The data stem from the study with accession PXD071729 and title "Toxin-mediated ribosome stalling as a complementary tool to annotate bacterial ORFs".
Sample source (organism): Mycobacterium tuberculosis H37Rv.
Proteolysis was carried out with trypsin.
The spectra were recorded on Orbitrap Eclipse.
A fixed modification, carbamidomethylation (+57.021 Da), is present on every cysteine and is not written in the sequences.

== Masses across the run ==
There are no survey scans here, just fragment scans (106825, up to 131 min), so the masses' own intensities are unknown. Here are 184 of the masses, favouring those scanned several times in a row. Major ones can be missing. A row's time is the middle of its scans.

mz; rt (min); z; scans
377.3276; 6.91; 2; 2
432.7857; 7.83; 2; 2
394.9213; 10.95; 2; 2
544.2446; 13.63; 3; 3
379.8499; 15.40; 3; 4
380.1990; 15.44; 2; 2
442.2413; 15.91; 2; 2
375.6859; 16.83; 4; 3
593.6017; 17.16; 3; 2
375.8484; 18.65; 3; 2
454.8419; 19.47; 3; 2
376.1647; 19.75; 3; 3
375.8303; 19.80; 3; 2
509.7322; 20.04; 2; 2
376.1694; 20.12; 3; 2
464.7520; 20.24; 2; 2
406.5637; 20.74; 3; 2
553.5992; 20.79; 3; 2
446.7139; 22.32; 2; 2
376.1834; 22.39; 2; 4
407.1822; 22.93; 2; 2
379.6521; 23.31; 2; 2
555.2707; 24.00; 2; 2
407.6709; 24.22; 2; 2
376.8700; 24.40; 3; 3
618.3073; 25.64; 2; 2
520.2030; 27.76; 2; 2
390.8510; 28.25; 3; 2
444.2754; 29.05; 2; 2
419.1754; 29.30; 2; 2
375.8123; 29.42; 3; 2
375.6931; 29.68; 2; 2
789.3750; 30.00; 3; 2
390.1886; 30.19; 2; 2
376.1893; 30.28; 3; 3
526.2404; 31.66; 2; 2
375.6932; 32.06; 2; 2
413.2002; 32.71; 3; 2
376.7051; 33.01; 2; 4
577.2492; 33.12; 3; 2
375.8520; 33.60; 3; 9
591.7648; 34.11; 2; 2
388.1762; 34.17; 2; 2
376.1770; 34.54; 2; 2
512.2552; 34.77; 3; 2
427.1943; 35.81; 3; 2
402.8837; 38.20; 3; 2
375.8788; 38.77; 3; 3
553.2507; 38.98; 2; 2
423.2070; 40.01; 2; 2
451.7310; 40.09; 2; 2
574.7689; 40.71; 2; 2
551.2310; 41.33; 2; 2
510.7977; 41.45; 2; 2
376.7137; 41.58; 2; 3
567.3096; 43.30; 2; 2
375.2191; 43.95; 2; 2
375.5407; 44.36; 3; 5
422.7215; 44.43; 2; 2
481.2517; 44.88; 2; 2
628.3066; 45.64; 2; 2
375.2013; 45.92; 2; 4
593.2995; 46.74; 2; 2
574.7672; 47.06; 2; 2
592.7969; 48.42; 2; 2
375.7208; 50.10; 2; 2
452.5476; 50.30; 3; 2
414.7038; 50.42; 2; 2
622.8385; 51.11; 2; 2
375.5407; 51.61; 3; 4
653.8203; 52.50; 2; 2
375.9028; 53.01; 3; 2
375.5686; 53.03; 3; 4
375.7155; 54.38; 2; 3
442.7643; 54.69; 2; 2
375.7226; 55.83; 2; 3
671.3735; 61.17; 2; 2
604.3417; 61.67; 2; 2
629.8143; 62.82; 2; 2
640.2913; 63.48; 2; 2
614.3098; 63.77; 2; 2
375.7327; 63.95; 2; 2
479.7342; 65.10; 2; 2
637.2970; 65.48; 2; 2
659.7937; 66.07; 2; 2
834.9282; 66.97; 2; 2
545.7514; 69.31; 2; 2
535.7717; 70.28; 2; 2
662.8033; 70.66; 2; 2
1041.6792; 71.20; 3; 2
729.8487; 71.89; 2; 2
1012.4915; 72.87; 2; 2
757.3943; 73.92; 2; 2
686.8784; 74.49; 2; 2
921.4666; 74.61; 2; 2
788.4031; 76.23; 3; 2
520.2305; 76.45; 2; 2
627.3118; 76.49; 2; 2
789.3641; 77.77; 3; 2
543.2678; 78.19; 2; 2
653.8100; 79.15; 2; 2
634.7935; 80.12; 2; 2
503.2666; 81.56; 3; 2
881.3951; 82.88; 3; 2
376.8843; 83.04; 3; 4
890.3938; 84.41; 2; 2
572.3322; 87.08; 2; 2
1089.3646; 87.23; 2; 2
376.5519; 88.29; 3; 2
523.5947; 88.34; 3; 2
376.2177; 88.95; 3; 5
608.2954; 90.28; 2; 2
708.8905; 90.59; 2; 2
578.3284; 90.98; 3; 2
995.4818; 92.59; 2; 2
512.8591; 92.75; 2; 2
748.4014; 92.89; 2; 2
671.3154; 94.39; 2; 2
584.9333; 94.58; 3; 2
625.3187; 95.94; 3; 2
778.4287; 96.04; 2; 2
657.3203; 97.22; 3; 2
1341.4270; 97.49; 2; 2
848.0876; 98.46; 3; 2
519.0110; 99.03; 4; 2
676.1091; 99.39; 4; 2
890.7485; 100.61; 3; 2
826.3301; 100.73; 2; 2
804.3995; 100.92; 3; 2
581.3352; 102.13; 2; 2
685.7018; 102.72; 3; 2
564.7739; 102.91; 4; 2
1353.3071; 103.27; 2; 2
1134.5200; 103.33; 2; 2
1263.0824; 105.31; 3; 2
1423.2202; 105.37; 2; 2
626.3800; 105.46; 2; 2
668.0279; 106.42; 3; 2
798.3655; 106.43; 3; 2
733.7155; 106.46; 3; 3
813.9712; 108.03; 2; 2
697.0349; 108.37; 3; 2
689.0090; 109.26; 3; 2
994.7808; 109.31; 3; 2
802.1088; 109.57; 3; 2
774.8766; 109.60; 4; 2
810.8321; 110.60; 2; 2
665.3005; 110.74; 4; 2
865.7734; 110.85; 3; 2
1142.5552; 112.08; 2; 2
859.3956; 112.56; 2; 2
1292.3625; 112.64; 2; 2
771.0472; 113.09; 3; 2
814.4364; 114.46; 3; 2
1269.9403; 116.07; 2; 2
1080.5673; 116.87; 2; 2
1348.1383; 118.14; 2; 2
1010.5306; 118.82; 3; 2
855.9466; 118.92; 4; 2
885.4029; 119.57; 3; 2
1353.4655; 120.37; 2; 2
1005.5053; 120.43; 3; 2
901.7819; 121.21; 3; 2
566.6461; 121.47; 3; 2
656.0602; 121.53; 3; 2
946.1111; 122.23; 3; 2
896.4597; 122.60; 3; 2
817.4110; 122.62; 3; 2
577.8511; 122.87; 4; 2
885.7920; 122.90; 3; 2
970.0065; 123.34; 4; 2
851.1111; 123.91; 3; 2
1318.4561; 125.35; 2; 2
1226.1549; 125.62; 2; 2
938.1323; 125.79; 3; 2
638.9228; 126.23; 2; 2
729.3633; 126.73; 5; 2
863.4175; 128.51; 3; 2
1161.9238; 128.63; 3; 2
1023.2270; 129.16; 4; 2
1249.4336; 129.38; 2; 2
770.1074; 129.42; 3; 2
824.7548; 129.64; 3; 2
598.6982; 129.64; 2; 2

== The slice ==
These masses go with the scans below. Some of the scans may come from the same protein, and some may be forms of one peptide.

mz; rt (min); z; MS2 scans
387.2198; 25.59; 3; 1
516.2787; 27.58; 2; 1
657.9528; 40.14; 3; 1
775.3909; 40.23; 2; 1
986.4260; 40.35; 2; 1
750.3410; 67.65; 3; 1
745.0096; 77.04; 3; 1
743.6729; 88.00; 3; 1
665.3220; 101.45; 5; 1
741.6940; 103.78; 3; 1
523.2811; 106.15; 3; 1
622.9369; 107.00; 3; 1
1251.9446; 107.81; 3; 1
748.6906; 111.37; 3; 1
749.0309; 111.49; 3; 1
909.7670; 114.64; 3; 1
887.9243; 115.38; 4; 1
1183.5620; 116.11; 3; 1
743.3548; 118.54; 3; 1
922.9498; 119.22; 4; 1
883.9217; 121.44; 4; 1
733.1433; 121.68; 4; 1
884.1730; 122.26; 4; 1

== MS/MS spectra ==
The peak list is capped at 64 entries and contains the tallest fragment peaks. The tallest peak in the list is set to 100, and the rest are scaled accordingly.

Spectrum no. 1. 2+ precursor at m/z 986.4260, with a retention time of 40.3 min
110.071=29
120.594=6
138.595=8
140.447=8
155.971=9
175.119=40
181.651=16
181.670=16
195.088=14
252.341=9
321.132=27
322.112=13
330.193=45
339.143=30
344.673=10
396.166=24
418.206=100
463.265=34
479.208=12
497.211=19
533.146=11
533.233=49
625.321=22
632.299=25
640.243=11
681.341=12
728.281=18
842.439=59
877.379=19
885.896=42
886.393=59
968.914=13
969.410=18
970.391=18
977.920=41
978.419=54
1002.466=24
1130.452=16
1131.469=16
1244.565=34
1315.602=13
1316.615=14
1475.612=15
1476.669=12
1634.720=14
Fragment matches: 175.119 [y1], 418.206 [y4], 533.233 [y5], 632.299 [y6], 842.439 [y8], 1002.466 [y9], 1244.565 [y11], 1315.602 [y12], 1475.612 [y13], 885.896 [y16(2+)], 339.143 [b3], 396.166 [b4], 497.211 [b5], 728.281 [b7], 970.391 [b9], 877.379 [y16-NH3(2+)], 321.132 [b3-H2O], 322.112 [b3-NH3], 479.208 [b5-H2O], 977.920 [p-NH3(2+)], 195.088 [internal HG], 110.071 [imm. H], 886.393 [y16(2+)+i], 978.419 [p-NH3(2+)+i], 1316.615 [y12+i]
What it could be:
  SNHGTCANQCPIVDAGDR - 99%
Source protein: DNA-directed RNA polymerase subunit beta (rpoB, P9WGY9)

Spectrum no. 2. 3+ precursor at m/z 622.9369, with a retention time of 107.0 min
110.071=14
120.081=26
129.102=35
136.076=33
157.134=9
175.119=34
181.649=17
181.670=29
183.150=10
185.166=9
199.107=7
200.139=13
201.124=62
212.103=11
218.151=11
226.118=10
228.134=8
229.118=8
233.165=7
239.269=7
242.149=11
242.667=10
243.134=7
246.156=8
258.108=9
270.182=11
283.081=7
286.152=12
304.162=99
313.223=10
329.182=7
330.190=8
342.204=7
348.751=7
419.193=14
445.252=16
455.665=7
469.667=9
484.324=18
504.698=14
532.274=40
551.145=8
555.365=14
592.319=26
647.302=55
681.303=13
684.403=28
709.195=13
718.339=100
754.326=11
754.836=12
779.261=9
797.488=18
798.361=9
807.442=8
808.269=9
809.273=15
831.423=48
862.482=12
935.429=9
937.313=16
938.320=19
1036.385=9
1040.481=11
Fragment matches: 175.119 [y1], 304.162 [y2], 419.193 [y3], 532.274 [y4], 647.302 [y5], 718.339 [y6], 831.423 [y7], 229.118 [b2], 808.269 [b7], 937.313 [b8], 1036.385 [b9], 286.152 [y2-H2O], 201.124 [a2], 200.139 [internal NI-CO], 212.103 [internal PN], 228.134 [internal NI], 342.204 [internal EVL], 938.320 [b8+i]
What it could be:
  DIPNISDEVLADLDER, carrying an iron(III) ion in place of three protons (+52.911 Da) at an undetermined site - 90%
Source protein: DNA-directed RNA polymerase subunit beta (rpoB, P9WGY9)

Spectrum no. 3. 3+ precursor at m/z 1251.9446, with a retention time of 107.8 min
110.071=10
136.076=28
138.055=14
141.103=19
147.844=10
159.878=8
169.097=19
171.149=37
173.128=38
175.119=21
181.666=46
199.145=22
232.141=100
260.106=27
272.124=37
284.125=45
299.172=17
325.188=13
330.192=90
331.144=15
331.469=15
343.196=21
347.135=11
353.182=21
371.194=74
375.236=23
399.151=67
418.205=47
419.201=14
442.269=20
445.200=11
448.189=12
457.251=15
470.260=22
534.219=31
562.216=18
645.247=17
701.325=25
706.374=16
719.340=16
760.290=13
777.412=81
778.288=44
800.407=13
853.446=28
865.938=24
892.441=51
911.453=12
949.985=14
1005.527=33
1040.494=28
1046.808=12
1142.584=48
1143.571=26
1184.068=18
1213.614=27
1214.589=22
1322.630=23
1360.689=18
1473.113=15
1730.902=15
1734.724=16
Fragment matches: 175.119 [y1], 232.141 [y2], 418.205 [y4], 1214.589 [y12], 853.446 [y16(2+)], 199.145 [b2], 371.194 [b4], 470.260 [b5], 353.182 [b4-H2O], 171.149 [a2], 343.196 [a4], 442.269 [a5], 272.124 [internal VDG], 299.172 [internal VAQ], 110.071 [imm. H], 136.076 [imm. Y]
What it could be:
  VVDGVVSDEIVYLTADEEDRHVVAQANSPIDADGR - 60%
Source protein: DNA-directed RNA polymerase subunit beta (rpoB, P9WGY9), if the peptide is right

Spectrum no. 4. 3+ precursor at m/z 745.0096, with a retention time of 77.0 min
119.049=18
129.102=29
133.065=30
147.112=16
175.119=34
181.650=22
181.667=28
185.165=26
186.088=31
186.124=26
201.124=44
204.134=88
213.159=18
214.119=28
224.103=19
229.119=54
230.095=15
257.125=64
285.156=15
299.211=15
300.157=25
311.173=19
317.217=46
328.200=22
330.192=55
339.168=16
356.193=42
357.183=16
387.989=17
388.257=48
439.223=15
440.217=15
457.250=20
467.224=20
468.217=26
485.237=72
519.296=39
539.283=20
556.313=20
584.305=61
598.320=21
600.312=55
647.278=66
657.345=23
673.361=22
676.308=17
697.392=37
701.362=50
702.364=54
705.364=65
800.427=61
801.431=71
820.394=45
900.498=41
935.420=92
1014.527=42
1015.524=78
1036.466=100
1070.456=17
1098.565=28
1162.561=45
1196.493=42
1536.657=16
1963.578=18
Fragment matches: 147.112 [y1], 204.134 [y2], 317.217 [y3], 388.257 [y4], 519.296 [y5], 705.364 [y7], 820.394 [y8], 935.420 [y9], 468.217 [y9(2+)], 1036.466 [y10], 1196.493 [y11], 647.278 [y12(2+)], 1536.657 [y15], 229.119 [b2], 300.157 [b3], 357.183 [b4], 485.237 [b5], 584.305 [b6], 697.392 [b7], 129.102 [y1-H2O], 186.124 [y2-H2O], 299.211 [y3-H2O], 339.168 [b4-H2O], 467.224 [b5-H2O], 201.124 [a2], 556.313 [a6], 185.165 [internal VI-CO], 186.088 [internal GQ], 213.159 [internal VI], 257.125 [internal AGQ], 285.156 [internal GQV], 356.193 [internal AGQV]
What it could be:
  VEAGQVIADGPCTDDGEMALGK - 99%
Source protein: DNA-directed RNA polymerase subunit beta (rpoB, P9WGY9)
Looks chimeric with: GGVIM(ox)DVVTPEQAR, 2+, precursor 744.38. Ions: 175.119 [y1], 214.119 [b3], 600.312 [y5], 701.362 [y6], 800.427 [y7], 1014.527 [y9]

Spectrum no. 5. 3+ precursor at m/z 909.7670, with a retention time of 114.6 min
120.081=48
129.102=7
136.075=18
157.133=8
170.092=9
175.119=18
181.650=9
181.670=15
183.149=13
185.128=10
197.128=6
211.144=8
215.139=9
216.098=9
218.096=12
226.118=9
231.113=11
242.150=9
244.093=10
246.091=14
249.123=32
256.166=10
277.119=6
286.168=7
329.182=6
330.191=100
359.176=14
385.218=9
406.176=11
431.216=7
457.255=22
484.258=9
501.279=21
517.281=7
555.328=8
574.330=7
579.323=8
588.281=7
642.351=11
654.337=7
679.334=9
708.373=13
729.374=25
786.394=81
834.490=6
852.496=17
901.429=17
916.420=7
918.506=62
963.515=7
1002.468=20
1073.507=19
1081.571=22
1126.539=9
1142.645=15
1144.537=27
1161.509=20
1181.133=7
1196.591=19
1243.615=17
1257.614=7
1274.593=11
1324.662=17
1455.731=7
Fragment matches: 385.218 [y3], 555.328 [y5], 642.351 [y6], 852.496 [y8], 484.258 [y9(2+)], 1081.571 [y10], 1324.662 [y12], 1073.507 [y19(2+)], 277.119 [b2], 129.102 [y1-H2O], 834.490 [y8-H2O], 406.176 [b3-H2O], 249.123 [a2], 329.182 [internal SQL], 120.081 [imm. F]
What it could be:
  EFFGTSQLSQFMDQNN(deam)PLSGLTHK - 55%
  EFFGTSQLSQFMDQN(deam)NPLSGLTHK - 30%
Source protein: DNA-directed RNA polymerase subunit beta (rpoB, P9WGY9)

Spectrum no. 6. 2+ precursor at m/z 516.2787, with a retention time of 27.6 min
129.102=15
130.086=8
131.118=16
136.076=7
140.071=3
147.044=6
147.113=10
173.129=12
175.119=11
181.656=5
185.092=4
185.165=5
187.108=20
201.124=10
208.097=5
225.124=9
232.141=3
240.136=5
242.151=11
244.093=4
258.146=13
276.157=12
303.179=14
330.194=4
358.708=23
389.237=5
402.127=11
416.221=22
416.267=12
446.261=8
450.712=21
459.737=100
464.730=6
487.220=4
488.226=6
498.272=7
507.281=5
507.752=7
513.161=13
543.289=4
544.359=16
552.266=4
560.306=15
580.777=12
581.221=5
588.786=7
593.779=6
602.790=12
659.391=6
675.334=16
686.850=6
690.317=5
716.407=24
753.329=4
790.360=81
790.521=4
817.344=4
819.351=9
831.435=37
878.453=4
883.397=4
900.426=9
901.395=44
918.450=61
Fragment matches: 175.119 [y1], 232.141 [y2], 303.179 [y3], 416.267 [y4], 544.359 [y5], 659.391 [y6], 330.194 [y6(2+)], 716.407 [y7], 358.708 [y7(2+)], 831.435 [y8], 416.221 [y8(2+)], 459.737 [y9(2+)], 201.124 [b2], 173.129 [a2], 507.281 [p-H2O(2+)], 242.151 [internal LAG]
What it could be:
  ISDGDKLAGR - 99%
Source protein: DNA-directed RNA polymerase subunit beta (rpoB, P9WGY9)

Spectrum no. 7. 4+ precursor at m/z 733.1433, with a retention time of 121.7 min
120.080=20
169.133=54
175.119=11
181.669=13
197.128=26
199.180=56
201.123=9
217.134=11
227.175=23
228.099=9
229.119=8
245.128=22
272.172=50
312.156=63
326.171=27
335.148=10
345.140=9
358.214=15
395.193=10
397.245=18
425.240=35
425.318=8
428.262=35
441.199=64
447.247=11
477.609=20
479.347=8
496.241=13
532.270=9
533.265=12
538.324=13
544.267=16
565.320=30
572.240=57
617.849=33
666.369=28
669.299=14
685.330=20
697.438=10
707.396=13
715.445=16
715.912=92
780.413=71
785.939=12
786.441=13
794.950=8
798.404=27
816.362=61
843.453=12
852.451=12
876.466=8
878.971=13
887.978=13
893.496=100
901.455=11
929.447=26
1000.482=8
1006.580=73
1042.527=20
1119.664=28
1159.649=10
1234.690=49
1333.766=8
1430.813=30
Fragment matches: 175.119 [y1], 272.172 [y2], 428.262 [y4], 565.320 [y5], 666.369 [y6], 780.413 [y7], 893.496 [y8], 447.247 [y8(2+)], 1006.580 [y9], 1119.664 [y10], 1234.690 [y11], 617.849 [y11(2+)], 1333.766 [y12], 1430.813 [y13], 715.912 [y13(2+)], 477.609 [y13(3+)], 794.950 [y15(2+)], 852.451 [y16(2+)], 887.978 [y17(2+)], 227.175 [b2], 798.404 [b7], 1042.527 [b9], 876.466 [y8-NH3], 707.396 [y13-NH3(2+)], 785.939 [y15-H2O(2+)], 843.453 [y16-H2O(2+)], 878.971 [y17-H2O(2+)], 199.180 [a2], 169.133 [internal PV-CO], 197.128 [internal PV], 201.123 [internal VE-CO], 217.134 [internal PF-CO], 229.119 [internal VE], 245.128 [internal PF], 312.156 [internal PVD], 326.171 [internal PVE], 345.140 [internal ADGT], 358.214 [internal PFL], 425.240 [internal PVDI], 441.199 [internal PVED], 538.324 [internal PVDII], 572.240 [internal PVEDM], 120.080 [imm. F], 786.441 [y15-H2O(2+)+i]
What it could be:
  ILPVEDMPFLADGTPVDIILNTHGVPR - 99%
Source protein: DNA-directed RNA polymerase subunit beta (rpoB, P9WGY9)

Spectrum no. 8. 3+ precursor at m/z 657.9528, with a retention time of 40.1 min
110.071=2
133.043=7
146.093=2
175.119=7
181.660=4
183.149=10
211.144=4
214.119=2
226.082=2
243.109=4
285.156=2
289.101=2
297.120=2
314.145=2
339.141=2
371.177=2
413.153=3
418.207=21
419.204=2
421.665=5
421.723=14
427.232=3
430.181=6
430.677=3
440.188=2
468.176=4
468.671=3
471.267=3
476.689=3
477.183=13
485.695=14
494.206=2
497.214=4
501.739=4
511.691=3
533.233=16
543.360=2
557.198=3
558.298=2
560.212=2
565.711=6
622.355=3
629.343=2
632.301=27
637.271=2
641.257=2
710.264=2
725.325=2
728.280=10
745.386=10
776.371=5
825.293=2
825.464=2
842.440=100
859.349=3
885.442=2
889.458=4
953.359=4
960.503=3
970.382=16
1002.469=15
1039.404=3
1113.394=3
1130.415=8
Same neutral mass as scan 1, in a different charge state and at about the same time. Shared peaks include that scan's b7, b9, y1, y4, y5, y6, y8 and y9.
Fragment matches: 175.119 [y1], 418.207 [y4], 533.233 [y5], 632.301 [y6], 745.386 [y7], 842.440 [y8], 421.723 [y8(2+)], 1002.469 [y9], 501.739 [y9(2+)], 339.141 [b3], 497.214 [b5], 728.280 [b7], 421.665 [b8(2+)], 970.382 [b9], 485.695 [b9(2+)], 1130.415 [b10], 565.711 [b10(2+)], 710.264 [b7-H2O], 825.293 [b8-NH3], 413.153 [b8-NH3(2+)], 953.359 [b9-NH3], 476.689 [b9-H2O(2+)], 477.183 [b9-NH3(2+)], 1113.394 [b10-NH3], 557.198 [b10-NH3(2+)], 183.149 [internal PI-CO], 211.144 [internal PI], 243.109 [internal NQ], 314.145 [internal ANQ], 371.177 [internal CPI], 110.071 [imm. H], 133.043 [imm. C(cam)]
What it could be:
  SNHGTCANQCPIVDAGDR - 99%
Source protein: DNA-directed RNA polymerase subunit beta (rpoB, P9WGY9)
Looks chimeric with: AAAAAAIM(ox)ASPAQR, 2+, precursor 658.34. Ions: 214.119 [b3], 285.156 [b4], 427.232 [b6], 471.267 [y4], 558.298 [y5], 776.371 [y7], 889.458 [y8]

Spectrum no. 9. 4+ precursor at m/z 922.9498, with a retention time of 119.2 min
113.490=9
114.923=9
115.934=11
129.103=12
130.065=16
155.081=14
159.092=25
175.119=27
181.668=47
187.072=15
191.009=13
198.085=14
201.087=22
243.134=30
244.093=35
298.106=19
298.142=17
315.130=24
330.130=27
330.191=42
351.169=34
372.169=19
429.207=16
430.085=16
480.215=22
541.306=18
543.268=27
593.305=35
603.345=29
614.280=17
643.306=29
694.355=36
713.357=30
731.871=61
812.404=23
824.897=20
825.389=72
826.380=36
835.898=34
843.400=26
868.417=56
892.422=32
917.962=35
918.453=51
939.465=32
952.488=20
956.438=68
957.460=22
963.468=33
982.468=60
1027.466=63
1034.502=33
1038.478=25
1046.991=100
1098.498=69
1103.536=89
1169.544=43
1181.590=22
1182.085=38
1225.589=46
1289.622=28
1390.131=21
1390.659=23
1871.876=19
Fragment matches: 175.119 [y1], 543.268 [y9(2+)], 731.871 [y12(2+)], 824.897 [y14(2+)], 868.417 [y15(2+)], 917.962 [y16(2+)], 982.468 [y17(2+)], 1046.991 [y18(2+)], 1103.536 [y19(2+)], 1181.590 [y21(2+)], 1289.622 [y23(2+)], 614.280 [b7], 713.357 [b8], 812.404 [b9], 351.169 [y6-NH3(2+)], 1169.544 [y10-NH3], 1038.478 [y18-NH3(2+)], 918.453 [p-H2O(4+)], 244.093 [internal DAG], 330.130 [internal AEE], 1182.085 [y21(2+)+i]
What it could be:
  AAIDAGDVVVAEESGVIEEVSADYITVMHDNGTRR - 90%
Source protein: DNA-directed RNA polymerase subunit beta (rpoB, P9WGY9)
Looks chimeric with: WANATADLLEAEADQAAAM(ox)MTLEMGK, 3+, precursor 923.42. Ions: 372.169 [b3], 843.400 [b8], 1027.466 [y9], 1098.498 [y10]

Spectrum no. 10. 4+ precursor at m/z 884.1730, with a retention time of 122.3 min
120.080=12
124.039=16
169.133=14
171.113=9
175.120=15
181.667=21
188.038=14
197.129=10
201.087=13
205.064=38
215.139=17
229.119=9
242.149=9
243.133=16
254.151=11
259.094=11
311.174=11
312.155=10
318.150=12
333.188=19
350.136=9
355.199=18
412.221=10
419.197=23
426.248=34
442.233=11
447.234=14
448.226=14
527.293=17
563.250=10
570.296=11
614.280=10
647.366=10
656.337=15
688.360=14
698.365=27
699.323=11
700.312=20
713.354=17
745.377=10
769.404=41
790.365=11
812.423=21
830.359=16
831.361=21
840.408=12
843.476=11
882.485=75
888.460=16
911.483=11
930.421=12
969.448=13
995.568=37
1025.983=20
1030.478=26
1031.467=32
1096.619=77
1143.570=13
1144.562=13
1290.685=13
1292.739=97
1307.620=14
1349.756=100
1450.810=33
Relative to scan 9, this peptide measures about 155.11 Da lighter. Shared peaks include scan 9's b7, b8, b9 and y1. Shifted by that mass, divided by the ion's charge: that scan's y16(2+) to 840.408 (y15(2+) here), y18(2+) to 969.448 (y17(2+) here), y19(2+) to 1025.983 (y18(2+) here).
Fragment matches: 175.120 [y1], 333.188 [y3], 448.226 [y4], 563.250 [y5], 700.312 [y6], 831.361 [y7], 930.421 [y8], 1031.467 [y9], 1144.562 [y10], 1307.620 [y11], 840.408 [y15(2+)], 969.448 [y17(2+)], 1025.983 [y18(2+)], 442.233 [b5], 614.280 [b7], 713.354 [b8], 812.423 [b9], 911.483 [b10]
What it could be:
  AAIDAGDVVVAEESGVIEEVSADYITVMHDN(deam)GTR - 85%
Source protein: DNA-directed RNA polymerase subunit beta (rpoB, P9WGY9)

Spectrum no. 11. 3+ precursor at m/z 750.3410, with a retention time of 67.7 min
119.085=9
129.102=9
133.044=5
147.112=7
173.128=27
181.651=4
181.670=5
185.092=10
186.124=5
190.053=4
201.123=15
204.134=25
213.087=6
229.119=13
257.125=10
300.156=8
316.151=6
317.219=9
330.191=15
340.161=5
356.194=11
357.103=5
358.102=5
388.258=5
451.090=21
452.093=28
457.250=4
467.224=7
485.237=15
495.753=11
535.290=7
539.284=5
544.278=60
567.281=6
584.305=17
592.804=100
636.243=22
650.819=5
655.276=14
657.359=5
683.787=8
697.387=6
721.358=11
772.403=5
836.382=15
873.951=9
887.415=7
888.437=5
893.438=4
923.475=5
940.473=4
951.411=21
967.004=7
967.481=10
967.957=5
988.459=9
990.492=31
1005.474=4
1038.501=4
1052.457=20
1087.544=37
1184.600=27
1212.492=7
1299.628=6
Against scan 4, this peptide measures about 15.99 Da heavier. Shared peaks include scan 4's b3, b5, b6, b7, y1, y2, y3 and y4. Shifted by that mass: that scan's y5 to 535.290, y7 to 721.358, y8 to 836.382, y9 to 951.411, y10 to 1052.457.
Fragment matches: 147.112 [y1], 204.134 [y2], 317.219 [y3], 388.258 [y4], 535.290 [y5], 721.358 [y7], 836.382 [y8], 951.411 [y9], 1052.457 [y10], 1212.492 [y11], 655.276 [y12(2+)], 683.787 [y13(2+)], 229.119 [b2], 300.156 [b3], 485.237 [b5], 584.305 [b6], 697.387 [b7], 940.473 [b10], 129.102 [y1-H2O], 186.124 [y2-H2O], 657.359 [y7-CH4SO], 887.415 [y9-CH4SO], 988.459 [y10-CH4SO], 467.224 [b5-H2O], 567.281 [b6-NH3], 201.123 [a2], 257.125 [internal AGQ], 356.194 [internal AGQV], 133.044 [imm. C(cam)]
What it could be:
  VEAGQVIADGPCTDDGEM(ox)ALGK - 99%
Source protein: DNA-directed RNA polymerase subunit beta (rpoB, P9WGY9)
Looks chimeric with: SIDPPPSIQASMEK, 2+, precursor 750.37. Ions: 316.151 [b3], 893.438 [y8], 990.492 [y9], 1087.544 [y10], 1184.600 [y11], 1299.628 [y12]

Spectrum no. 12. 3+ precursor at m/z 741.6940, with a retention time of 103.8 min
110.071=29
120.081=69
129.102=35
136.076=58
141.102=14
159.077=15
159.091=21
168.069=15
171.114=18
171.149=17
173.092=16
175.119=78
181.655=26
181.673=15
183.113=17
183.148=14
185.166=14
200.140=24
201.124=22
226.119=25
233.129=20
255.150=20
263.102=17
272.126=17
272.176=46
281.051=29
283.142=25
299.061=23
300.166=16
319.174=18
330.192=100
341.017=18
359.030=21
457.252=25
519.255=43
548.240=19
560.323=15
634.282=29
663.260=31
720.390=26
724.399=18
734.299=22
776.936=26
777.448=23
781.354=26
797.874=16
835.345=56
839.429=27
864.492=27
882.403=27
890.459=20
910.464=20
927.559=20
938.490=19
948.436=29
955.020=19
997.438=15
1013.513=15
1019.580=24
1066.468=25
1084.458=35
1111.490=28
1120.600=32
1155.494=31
Fragment matches: 175.119 [y1], 548.240 [y4], 663.260 [y5], 734.299 [y6], 835.345 [y7], 948.436 [y8], 1111.490 [y9], 1013.513 [b10], 171.149 [a2], 272.126 [internal VDG], 136.076 [imm. Y]
What it could be:
  VVDGVVSDEIVYLTADEEDR - 45%
  VVDGVVSDELVYLTADEEDR - 45%
Source protein: DNA-directed RNA polymerase subunit beta (rpoB, P9WGY9)

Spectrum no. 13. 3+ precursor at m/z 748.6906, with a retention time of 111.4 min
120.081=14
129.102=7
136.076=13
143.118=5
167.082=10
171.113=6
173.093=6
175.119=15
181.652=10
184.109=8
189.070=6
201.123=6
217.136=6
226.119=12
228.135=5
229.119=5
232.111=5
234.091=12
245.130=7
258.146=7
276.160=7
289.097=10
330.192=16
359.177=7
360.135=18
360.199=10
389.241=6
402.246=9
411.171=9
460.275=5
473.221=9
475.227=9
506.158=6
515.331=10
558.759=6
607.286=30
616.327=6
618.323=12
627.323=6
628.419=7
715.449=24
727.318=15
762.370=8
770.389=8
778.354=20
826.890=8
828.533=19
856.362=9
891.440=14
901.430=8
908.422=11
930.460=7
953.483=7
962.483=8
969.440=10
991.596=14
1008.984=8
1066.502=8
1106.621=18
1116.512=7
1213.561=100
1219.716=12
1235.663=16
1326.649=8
Fragment matches: 175.119 [y1], 360.199 [y3], 475.227 [y4], 727.318 [y6], 856.362 [y7], 969.440 [y8], 1116.512 [y9], 558.759 [y9(2+)], 1213.561 [y10], 607.286 [y10(2+)], 1326.649 [y11], 411.171 [b4-H2O], 258.146 [internal SVA], 120.081 [imm. F]
What it could be:
  (pyro)-QMVSVATAM(ox)IPFLEHDDANR - 85%
  (pyro)-QM(ox)VSVATAMIPFLEHDDANR - 5%
Source protein: DNA-directed RNA polymerase subunit beta (rpoB, P9WGY9)

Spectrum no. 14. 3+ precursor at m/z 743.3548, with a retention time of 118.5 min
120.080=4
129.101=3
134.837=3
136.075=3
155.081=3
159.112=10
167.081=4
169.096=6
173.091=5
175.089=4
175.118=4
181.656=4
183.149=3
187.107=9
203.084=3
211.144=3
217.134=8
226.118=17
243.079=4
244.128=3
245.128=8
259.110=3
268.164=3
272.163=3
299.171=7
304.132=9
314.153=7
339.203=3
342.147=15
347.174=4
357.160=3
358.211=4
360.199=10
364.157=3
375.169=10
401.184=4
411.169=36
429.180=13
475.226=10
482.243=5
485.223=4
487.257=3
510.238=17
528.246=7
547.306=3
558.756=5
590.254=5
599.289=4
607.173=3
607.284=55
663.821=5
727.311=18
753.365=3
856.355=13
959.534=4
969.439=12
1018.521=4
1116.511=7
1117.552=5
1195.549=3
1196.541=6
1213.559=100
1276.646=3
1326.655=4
Against scan 13, this peptide measures about 16.01 Da lighter. The peaks in common include scan 13's y6, y7, y8, y9, y9(2+), y10, y10(2+) and y11.
Fragment matches: 175.118 [y1], 360.199 [y3], 475.226 [y4], 590.254 [y5], 727.311 [y6], 364.157 [y6(2+)], 856.355 [y7], 969.439 [y8], 485.223 [y8(2+)], 1116.511 [y9], 558.756 [y9(2+)], 1213.559 [y10], 607.284 [y10(2+)], 1326.655 [y11], 663.821 [y11(2+)], 243.079 [b2], 342.147 [b3], 429.180 [b4], 528.246 [b5], 599.289 [b6], 1195.549 [y10-H2O], 1196.541 [y10-NH3], 411.169 [b4-H2O], 510.238 [b5-H2O], 753.365 [b8-H2O], 314.153 [a3], 401.184 [a4], 155.081 [internal AT-H2O], 159.112 [internal VS-CO], 169.096 [internal VS-H2O], 173.091 [internal AT], 175.089 [internal AM-CO], 183.149 [internal IP-CO], 187.107 [internal VS], 203.084 [internal AM], 211.144 [internal IP], 217.134 [internal PF-CO], 226.118 [internal ATA-H2O], 244.128 [internal ATA], 245.128 [internal PF], 272.163 [internal VAT], 304.132 [internal TAM], 358.211 [internal IPF], 375.169 [internal ATAM], 487.257 [internal PFLE], 120.080 [imm. F]
What it could be:
  (pyro)-QMVSVATAMIPFLEHDDANR - 99%
Source protein: DNA-directed RNA polymerase subunit beta (rpoB, P9WGY9)

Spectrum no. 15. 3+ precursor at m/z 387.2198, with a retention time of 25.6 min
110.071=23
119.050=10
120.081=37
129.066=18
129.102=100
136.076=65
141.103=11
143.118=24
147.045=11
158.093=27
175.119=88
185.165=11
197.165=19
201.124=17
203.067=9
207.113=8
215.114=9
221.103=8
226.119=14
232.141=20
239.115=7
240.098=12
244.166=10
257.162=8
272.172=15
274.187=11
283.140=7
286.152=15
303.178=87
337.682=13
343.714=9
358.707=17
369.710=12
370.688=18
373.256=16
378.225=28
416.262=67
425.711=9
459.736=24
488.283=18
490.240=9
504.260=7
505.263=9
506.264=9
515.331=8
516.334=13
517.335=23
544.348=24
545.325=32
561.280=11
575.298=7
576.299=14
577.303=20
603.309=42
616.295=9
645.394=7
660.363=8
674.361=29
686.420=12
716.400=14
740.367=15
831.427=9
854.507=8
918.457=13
Against scan 6, this peptide measures about 128.09 Da heavier. Shared peaks include scan 6's y1, y2, y3, y4, y7, y7(2+), y8 and y9(2+).
Fragment matches: 175.119 [y1], 232.141 [y2], 303.178 [y3], 416.262 [y4], 716.400 [y7], 358.707 [y7(2+)], 831.427 [y8], 918.457 [y9], 459.736 [y9(2+)], 616.295 [b6], 158.093 [y1-NH3], 215.114 [y2-NH3], 286.152 [y3-NH3]
What it could be:
  KISDGDKLAGR - 99%
Source protein: DNA-directed RNA polymerase subunit beta (rpoB, P9WGY9)

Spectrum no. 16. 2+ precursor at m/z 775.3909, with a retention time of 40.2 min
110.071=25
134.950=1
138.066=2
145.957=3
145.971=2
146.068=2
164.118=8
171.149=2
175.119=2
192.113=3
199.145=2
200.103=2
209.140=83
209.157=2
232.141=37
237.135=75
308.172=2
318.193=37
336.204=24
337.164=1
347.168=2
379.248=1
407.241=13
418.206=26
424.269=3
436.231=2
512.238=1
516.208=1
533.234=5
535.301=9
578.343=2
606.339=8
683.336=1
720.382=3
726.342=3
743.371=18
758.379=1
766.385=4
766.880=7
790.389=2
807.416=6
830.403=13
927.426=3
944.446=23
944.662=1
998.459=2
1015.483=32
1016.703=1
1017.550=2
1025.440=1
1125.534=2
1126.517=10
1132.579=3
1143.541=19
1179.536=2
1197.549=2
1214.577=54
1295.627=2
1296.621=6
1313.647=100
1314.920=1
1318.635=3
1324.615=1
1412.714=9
Fragment matches: 175.119 [y1], 232.141 [y2], 347.168 [y3], 418.206 [y4], 533.234 [y5], 743.371 [y7], 830.403 [y8], 944.446 [y9], 1015.483 [y10], 1143.541 [y11], 1214.577 [y12], 1313.647 [y13], 1412.714 [y14], 237.135 [b2], 336.204 [b3], 407.241 [b4], 535.301 [b5], 606.339 [b6], 720.382 [b7], 807.416 [b8], 1017.550 [b10], 1132.579 [b11], 1318.635 [b13], 516.208 [y5-NH3], 726.342 [y7-NH3], 927.426 [y9-NH3], 998.459 [y10-NH3], 1125.534 [y11-H2O], 1126.517 [y11-NH3], 1197.549 [y12-NH3], 1295.627 [y13-H2O], 1296.621 [y13-NH3], 318.193 [b3-H2O], 790.389 [b8-NH3], 209.140 [a2], 379.248 [a4], 578.343 [a6], 766.385 [p-H2O(2+)], 766.880 [p-NH3(2+)], 171.149 [internal VV-CO], 199.145 [internal VV], 200.103 [internal AQ], 512.238 [internal PIDAD], 110.071 [imm. H]
What it could be:
  HVVAQANSPIDADGR - 99%
Source protein: DNA-directed RNA polymerase subunit beta (rpoB, P9WGY9)

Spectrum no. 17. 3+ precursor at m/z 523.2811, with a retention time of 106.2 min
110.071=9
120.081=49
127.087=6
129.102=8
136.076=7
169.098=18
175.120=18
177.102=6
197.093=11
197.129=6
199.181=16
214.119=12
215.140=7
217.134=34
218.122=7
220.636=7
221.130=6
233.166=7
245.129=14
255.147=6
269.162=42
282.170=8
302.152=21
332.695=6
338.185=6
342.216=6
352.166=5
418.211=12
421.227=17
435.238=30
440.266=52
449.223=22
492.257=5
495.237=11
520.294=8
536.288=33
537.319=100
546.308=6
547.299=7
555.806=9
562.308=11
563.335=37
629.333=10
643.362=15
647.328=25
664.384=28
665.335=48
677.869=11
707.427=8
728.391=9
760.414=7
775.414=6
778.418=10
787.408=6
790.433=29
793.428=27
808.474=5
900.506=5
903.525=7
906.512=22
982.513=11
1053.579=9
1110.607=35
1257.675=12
Fragment matches: 563.335 [y4], 282.170 [y4(2+)], 664.384 [y5], 332.695 [y5(2+)], 793.428 [y6], 906.512 [y7], 1053.579 [y8], 1110.607 [y9], 555.806 [y9(2+)], 1257.675 [y10], 629.333 [y10(2+)], 677.869 [y11(2+)], 214.119 [b2], 775.414 [b7], 129.102 [y1-H2O], 546.308 [y4-NH3], 547.299 [y9-NH3(2+)], 197.093 [b2-NH3], 302.152 [internal PFG], 352.166 [internal FGF], 449.223 [internal PFGF], 562.308 [internal PFGFI], 120.081 [imm. F], 136.076 [imm. Y]
What it could be:
  VNPFGFIETPYRK - 99%
Source protein: DNA-directed RNA polymerase subunit beta (rpoB, P9WGY9)

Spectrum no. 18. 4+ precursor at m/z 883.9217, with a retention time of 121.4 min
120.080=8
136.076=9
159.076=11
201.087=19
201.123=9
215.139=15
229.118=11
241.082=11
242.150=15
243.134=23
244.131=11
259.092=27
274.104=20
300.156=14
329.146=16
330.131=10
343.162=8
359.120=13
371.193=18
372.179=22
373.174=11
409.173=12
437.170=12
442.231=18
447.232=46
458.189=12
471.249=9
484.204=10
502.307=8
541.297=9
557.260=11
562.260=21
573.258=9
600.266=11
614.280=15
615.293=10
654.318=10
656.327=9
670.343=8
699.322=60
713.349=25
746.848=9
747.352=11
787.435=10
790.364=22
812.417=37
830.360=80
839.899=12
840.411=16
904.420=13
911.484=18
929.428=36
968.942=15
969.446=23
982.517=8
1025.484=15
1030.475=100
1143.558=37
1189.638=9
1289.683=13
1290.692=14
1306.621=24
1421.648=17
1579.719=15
Relative to scan 10, this peptide measures about 1.01 Da lighter. Recurring here: scan 10's b5, b7, b8, b9 and b10. Shifted by that mass: scan 10's y4 to 447.232, y6 to 699.322, y7 to 830.360, y8 to 929.428, y9 to 1030.475.
Fragment matches: 447.232 [y4], 562.260 [y5], 699.322 [y6], 830.360 [y7], 929.428 [y8], 1030.475 [y9], 1143.558 [y10], 1306.621 [y11], 1421.648 [y12], 746.848 [y13(2+)], 1579.719 [y14], 790.364 [y14(2+)], 839.899 [y15(2+)], 904.420 [y16(2+)], 968.942 [y17(2+)], 1025.484 [y18(2+)], 371.193 [b4], 442.231 [b5], 614.280 [b7], 713.349 [b8], 812.417 [b9], 911.484 [b10], 982.517 [b11], 159.076 [internal SA], 201.087 [internal AE], 201.123 [internal TV], 215.139 [internal IT], 229.118 [internal ID], 241.082 [internal EE-H2O], 243.134 [internal IE], 244.131 [internal SGV], 259.092 [internal EE], 274.104 [internal ESG], 300.156 [internal AID], 330.131 [internal AEE], 343.162 [internal AGDV], 359.120 [internal DAGD], 372.179 [internal IEE], 373.174 [internal ESGV], 437.170 [internal SADY], 471.249 [internal VIEE], 136.076 [imm. Y], 747.352 [y13(2+)+i], 969.446 [y17(2+)+i]
What it could be:
  AAIDAGDVVVAEESGVIEEVSADYITVMHDNGTR - 99%
Source protein: DNA-directed RNA polymerase subunit beta (rpoB, P9WGY9)

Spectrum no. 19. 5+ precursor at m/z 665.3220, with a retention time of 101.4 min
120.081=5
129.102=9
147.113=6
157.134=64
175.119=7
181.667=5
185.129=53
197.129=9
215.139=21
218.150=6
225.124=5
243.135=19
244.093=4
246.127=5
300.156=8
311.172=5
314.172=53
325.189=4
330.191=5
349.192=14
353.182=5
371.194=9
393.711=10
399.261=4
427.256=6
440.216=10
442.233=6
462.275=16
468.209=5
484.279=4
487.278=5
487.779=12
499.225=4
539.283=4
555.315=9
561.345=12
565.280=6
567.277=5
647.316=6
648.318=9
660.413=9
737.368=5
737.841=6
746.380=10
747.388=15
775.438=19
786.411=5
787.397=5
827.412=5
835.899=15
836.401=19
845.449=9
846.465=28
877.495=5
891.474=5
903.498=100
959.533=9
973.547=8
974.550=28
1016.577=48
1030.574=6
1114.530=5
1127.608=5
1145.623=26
Fragment matches: 175.119 [y1], 786.411 [y6], 393.711 [y6(2+)], 737.841 [y12(2+)], 835.899 [y14(2+)], 565.280 [b5], 1114.530 [b10], 243.135 [y4-NH3(2+)], 648.318 [b6-H2O], 499.225 [b9-H2O(2+)], 120.081 [imm. F], 836.401 [y14(2+)+i]
What it could be:
  LHEGQTTM(ox)TVPGGVEVPVETDDIDHFGNRR - 60%
Source protein: DNA-directed RNA polymerase subunit beta (rpoB, P9WGY9), if the peptide is right
Looks chimeric with: ALEIGADVVLMAK, 2+, precursor 665.38. Ions: 147.113 [y1], 185.129 [b2], 218.150 [y2], 314.172 [b3], 349.192 [y3], 427.256 [b4], 462.275 [y4], 484.279 [b5], 555.315 [b6], 561.345 [y5], 660.413 [y6], 775.438 [y7], 903.498 [y9], 1016.577 [y10], 1145.623 [y11]

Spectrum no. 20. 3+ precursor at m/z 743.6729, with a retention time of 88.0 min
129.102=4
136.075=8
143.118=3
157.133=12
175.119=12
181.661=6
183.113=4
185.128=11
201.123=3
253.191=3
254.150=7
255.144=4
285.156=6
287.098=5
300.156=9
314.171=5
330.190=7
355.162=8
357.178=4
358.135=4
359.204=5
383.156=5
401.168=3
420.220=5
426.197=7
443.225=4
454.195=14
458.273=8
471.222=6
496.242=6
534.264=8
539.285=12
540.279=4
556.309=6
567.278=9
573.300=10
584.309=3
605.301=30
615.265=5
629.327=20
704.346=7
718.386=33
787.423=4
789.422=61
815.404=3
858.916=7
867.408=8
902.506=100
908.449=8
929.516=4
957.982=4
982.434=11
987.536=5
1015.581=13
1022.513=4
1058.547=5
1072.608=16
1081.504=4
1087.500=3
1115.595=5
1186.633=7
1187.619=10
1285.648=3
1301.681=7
Fragment matches: 175.119 [y1], 359.204 [y3], 458.273 [y4], 573.300 [y5], 704.346 [y6], 867.408 [y7], 982.434 [y8], 1081.504 [y9], 357.178 [b4], 255.144 [y2-NH3], 136.075 [imm. Y]
What it could be:
  AGEVEYVPSSEVDYMDVSPR - 90%
Source protein: DNA-directed RNA polymerase subunit beta (rpoB, P9WGY9)
Looks chimeric with: LADNGILAIANTGSR, 2+, precursor 743.40. Ions: 185.128 [b2], 300.156 [b3], 420.220 [y4], 471.222 [b5], 534.264 [y5], 584.309 [b6], 605.301 [y6], 718.386 [y7], 789.422 [y8], 902.506 [y9], 1072.608 [y11], 1301.681 [y13]

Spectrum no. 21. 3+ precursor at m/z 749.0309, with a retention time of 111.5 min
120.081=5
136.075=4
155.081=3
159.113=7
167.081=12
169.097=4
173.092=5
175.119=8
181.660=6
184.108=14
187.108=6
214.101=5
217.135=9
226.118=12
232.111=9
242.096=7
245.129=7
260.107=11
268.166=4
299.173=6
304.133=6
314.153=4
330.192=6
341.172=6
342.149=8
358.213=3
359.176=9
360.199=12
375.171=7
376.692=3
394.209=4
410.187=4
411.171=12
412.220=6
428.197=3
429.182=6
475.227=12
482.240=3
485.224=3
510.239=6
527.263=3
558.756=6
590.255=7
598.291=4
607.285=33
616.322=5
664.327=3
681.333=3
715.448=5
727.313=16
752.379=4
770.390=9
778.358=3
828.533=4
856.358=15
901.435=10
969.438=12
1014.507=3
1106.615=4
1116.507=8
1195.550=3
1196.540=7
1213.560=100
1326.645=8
Relative to scan 14, this peptide measures about 17.03 Da heavier. Recurring here: scan 14's y7, y8, y8(2+), y9, y9(2+), y10, y10(2+) and y11. Moved by the same mass: that scan's b2 to 260.107, b3 to 359.176.
Fragment matches: 175.119 [y1], 360.199 [y3], 475.227 [y4], 590.255 [y5], 727.313 [y6], 856.358 [y7], 969.438 [y8], 485.224 [y8(2+)], 1116.507 [y9], 558.756 [y9(2+)], 1213.560 [y10], 607.285 [y10(2+)], 1326.645 [y11], 260.107 [b2], 359.176 [b3], 1195.550 [y10-H2O], 1196.540 [y10-NH3], 242.096 [b2-H2O], 342.149 [b3-NH3], 428.197 [b4-H2O], 429.182 [b4-NH3], 527.263 [b5-H2O], 770.390 [b8-H2O], 901.435 [b9-H2O], 1014.507 [b10-H2O], 232.111 [a2], 155.081 [internal AT-H2O], 159.113 [internal VS-CO], 169.097 [internal VS-H2O], 173.092 [internal AT], 187.108 [internal VS], 217.135 [internal PF-CO], 245.129 [internal PF], 304.133 [internal TAM], 358.213 [internal IPF], 375.171 [internal ATAM], 120.081 [imm. F]
What it could be:
  QMVSVATAMIPFLEHDDANR - 99%
Source protein: DNA-directed RNA polymerase subunit beta (rpoB, P9WGY9)

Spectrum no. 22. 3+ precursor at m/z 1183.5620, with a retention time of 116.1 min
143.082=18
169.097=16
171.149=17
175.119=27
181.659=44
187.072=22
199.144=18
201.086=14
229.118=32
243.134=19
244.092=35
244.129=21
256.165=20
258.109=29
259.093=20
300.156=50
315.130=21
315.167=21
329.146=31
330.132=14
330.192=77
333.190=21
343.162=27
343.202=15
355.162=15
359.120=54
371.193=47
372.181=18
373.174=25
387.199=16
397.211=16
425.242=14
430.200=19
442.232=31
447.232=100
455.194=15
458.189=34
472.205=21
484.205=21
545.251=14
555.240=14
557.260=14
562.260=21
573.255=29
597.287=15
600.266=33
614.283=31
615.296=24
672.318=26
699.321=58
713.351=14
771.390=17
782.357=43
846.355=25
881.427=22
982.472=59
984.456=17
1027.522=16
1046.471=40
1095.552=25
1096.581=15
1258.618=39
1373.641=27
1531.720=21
Compared with scan 18, the neutral mass is about 16.01 Da heavier. Recurring here: scan 18's b4, b5, b7, b8, y4, y5 and y6. Shifted by that mass: that scan's y7 to 846.355, y9 to 1046.471.
Fragment matches: 175.119 [y1], 333.190 [y3], 447.232 [y4], 562.260 [y5], 699.321 [y6], 846.355 [y7], 1046.471 [y9], 143.082 [b2], 256.165 [b3], 371.193 [b4], 442.232 [b5], 614.283 [b7], 713.351 [b8], 430.200 [y4-NH3], 782.357 [y7-CH4SO], 881.427 [y8-CH4SO], 982.472 [y9-CH4SO], 1095.552 [y10-CH4SO], 1258.618 [y11-CH4SO], 1373.641 [y12-CH4SO], 1531.720 [y14-CH4SO], 244.092 [internal DAG], 244.129 [internal SGV], 300.156 [internal AID], 330.132 [internal AEE], 343.162 [internal AGDV], 359.120 [internal DAGD], 372.181 [internal IEE], 373.174 [internal ESGV]
What it could be:
  AAIDAGDVVVAEESGVIEEVSADYITVM(ox)HDNGTR - 90%
Source protein: DNA-directed RNA polymerase subunit beta (rpoB, P9WGY9)

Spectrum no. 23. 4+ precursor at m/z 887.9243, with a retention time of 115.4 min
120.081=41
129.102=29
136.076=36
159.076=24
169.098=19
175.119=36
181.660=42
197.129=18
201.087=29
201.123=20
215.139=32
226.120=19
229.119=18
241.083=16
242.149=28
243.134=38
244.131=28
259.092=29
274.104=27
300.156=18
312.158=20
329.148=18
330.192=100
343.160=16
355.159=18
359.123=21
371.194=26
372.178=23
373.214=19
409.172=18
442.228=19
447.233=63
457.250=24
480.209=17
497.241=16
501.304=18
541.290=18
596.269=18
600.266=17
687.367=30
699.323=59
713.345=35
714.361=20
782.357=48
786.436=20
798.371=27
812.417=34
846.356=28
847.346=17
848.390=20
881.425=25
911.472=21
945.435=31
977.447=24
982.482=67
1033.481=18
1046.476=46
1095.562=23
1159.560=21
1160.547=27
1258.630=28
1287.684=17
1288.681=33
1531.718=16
Same neutral mass as scan 22, in a different charge state. Recurring here: that scan's b4, b5, b8, y1, y4, y6, y7 and y9.
Fragment matches: 175.119 [y1], 447.233 [y4], 699.323 [y6], 846.356 [y7], 945.435 [y8], 1046.476 [y9], 1159.560 [y10], 798.371 [y14(2+)], 1033.481 [y18(2+)], 371.194 [b4], 442.228 [b5], 713.345 [b8], 812.417 [b9], 911.472 [b10], 782.357 [y7-CH4SO], 881.425 [y8-CH4SO], 1095.562 [y10-CH4SO], 1258.630 [y11-CH4SO], 1531.718 [y14-CH4SO], 596.269 [b7-H2O], 226.120 [internal SGV-H2O], 244.131 [internal SGV], 274.104 [internal ESG], 300.156 [internal AID], 343.160 [internal AGDV], 359.123 [internal DAGD], 372.178 [internal IEE], 136.076 [imm. Y]
What it could be:
  AAIDAGDVVVAEESGVIEEVSADYITVM(ox)HDNGTR - 90%
Source protein: DNA-directed RNA polymerase subunit beta (rpoB, P9WGY9)

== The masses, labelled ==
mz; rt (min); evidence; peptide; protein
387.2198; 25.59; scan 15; KISDGDKLAGR; rpoB
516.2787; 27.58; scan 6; ISDGDKLAGR; rpoB
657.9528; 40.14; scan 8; SNHGTCANQCPIVDAGDR; rpoB
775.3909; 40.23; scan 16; HVVAQANSPIDADGR; rpoB
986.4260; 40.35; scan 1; SNHGTCANQCPIVDAGDR; rpoB
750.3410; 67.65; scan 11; VEAGQVIADGPCTDDGEM(ox)ALGK; rpoB
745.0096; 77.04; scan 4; VEAGQVIADGPCTDDGEMALGK; rpoB
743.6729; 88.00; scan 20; AGEVEYVPSSEVDYMDVSPR; rpoB
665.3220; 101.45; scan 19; LHEGQTTM(ox)TVPGGVEVPVETDDIDHFGNRR (uncertain); rpoB, if the peptide is right
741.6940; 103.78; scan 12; VVDGVVSDEIVYLTADEEDR (I or L uncertain); rpoB
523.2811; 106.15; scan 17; VNPFGFIETPYRK; rpoB
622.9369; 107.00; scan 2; DIPNISDEVLADLDER with an iron(III) ion in place of three protons (+52.911 Da) (unlocalised); rpoB
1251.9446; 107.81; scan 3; VVDGVVSDEIVYLTADEEDRHVVAQANSPIDADGR (uncertain); rpoB, if the peptide is right
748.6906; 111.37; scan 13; (pyro)-QMVSVATAM(ox)IPFLEHDDANR (site uncertain); rpoB
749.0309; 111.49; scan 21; QMVSVATAMIPFLEHDDANR; rpoB
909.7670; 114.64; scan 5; EFFGTSQLSQFMDQNN(deam)PLSGLTHK (site uncertain); rpoB
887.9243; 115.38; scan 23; AAIDAGDVVVAEESGVIEEVSADYITVM(ox)HDNGTR; rpoB
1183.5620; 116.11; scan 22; AAIDAGDVVVAEESGVIEEVSADYITVM(ox)HDNGTR; rpoB
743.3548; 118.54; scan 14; (pyro)-QMVSVATAMIPFLEHDDANR; rpoB
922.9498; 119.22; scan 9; AAIDAGDVVVAEESGVIEEVSADYITVMHDNGTRR; rpoB
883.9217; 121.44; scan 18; AAIDAGDVVVAEESGVIEEVSADYITVMHDNGTR; rpoB
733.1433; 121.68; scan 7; ILPVEDMPFLADGTPVDIILNTHGVPR; rpoB
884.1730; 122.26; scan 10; AAIDAGDVVVAEESGVIEEVSADYITVMHDN(deam)GTR; rpoB

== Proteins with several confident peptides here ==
- Scans 1, 2, 4, 5, 6, 7, 8, 9, 10, 11, 12, 13, 14, 15, 16, 17, 18, 20, 21, 22 and 23: 14 peptides of DNA-directed RNA polymerase subunit beta (rpoB, P9WGY9). These scans cover residues 429-452, 506-553, 565-604, 634-668, 678-717, 772-787, 878-888 and 898-924 of its 1178 residues. Scans 3 and 19 may belong here too.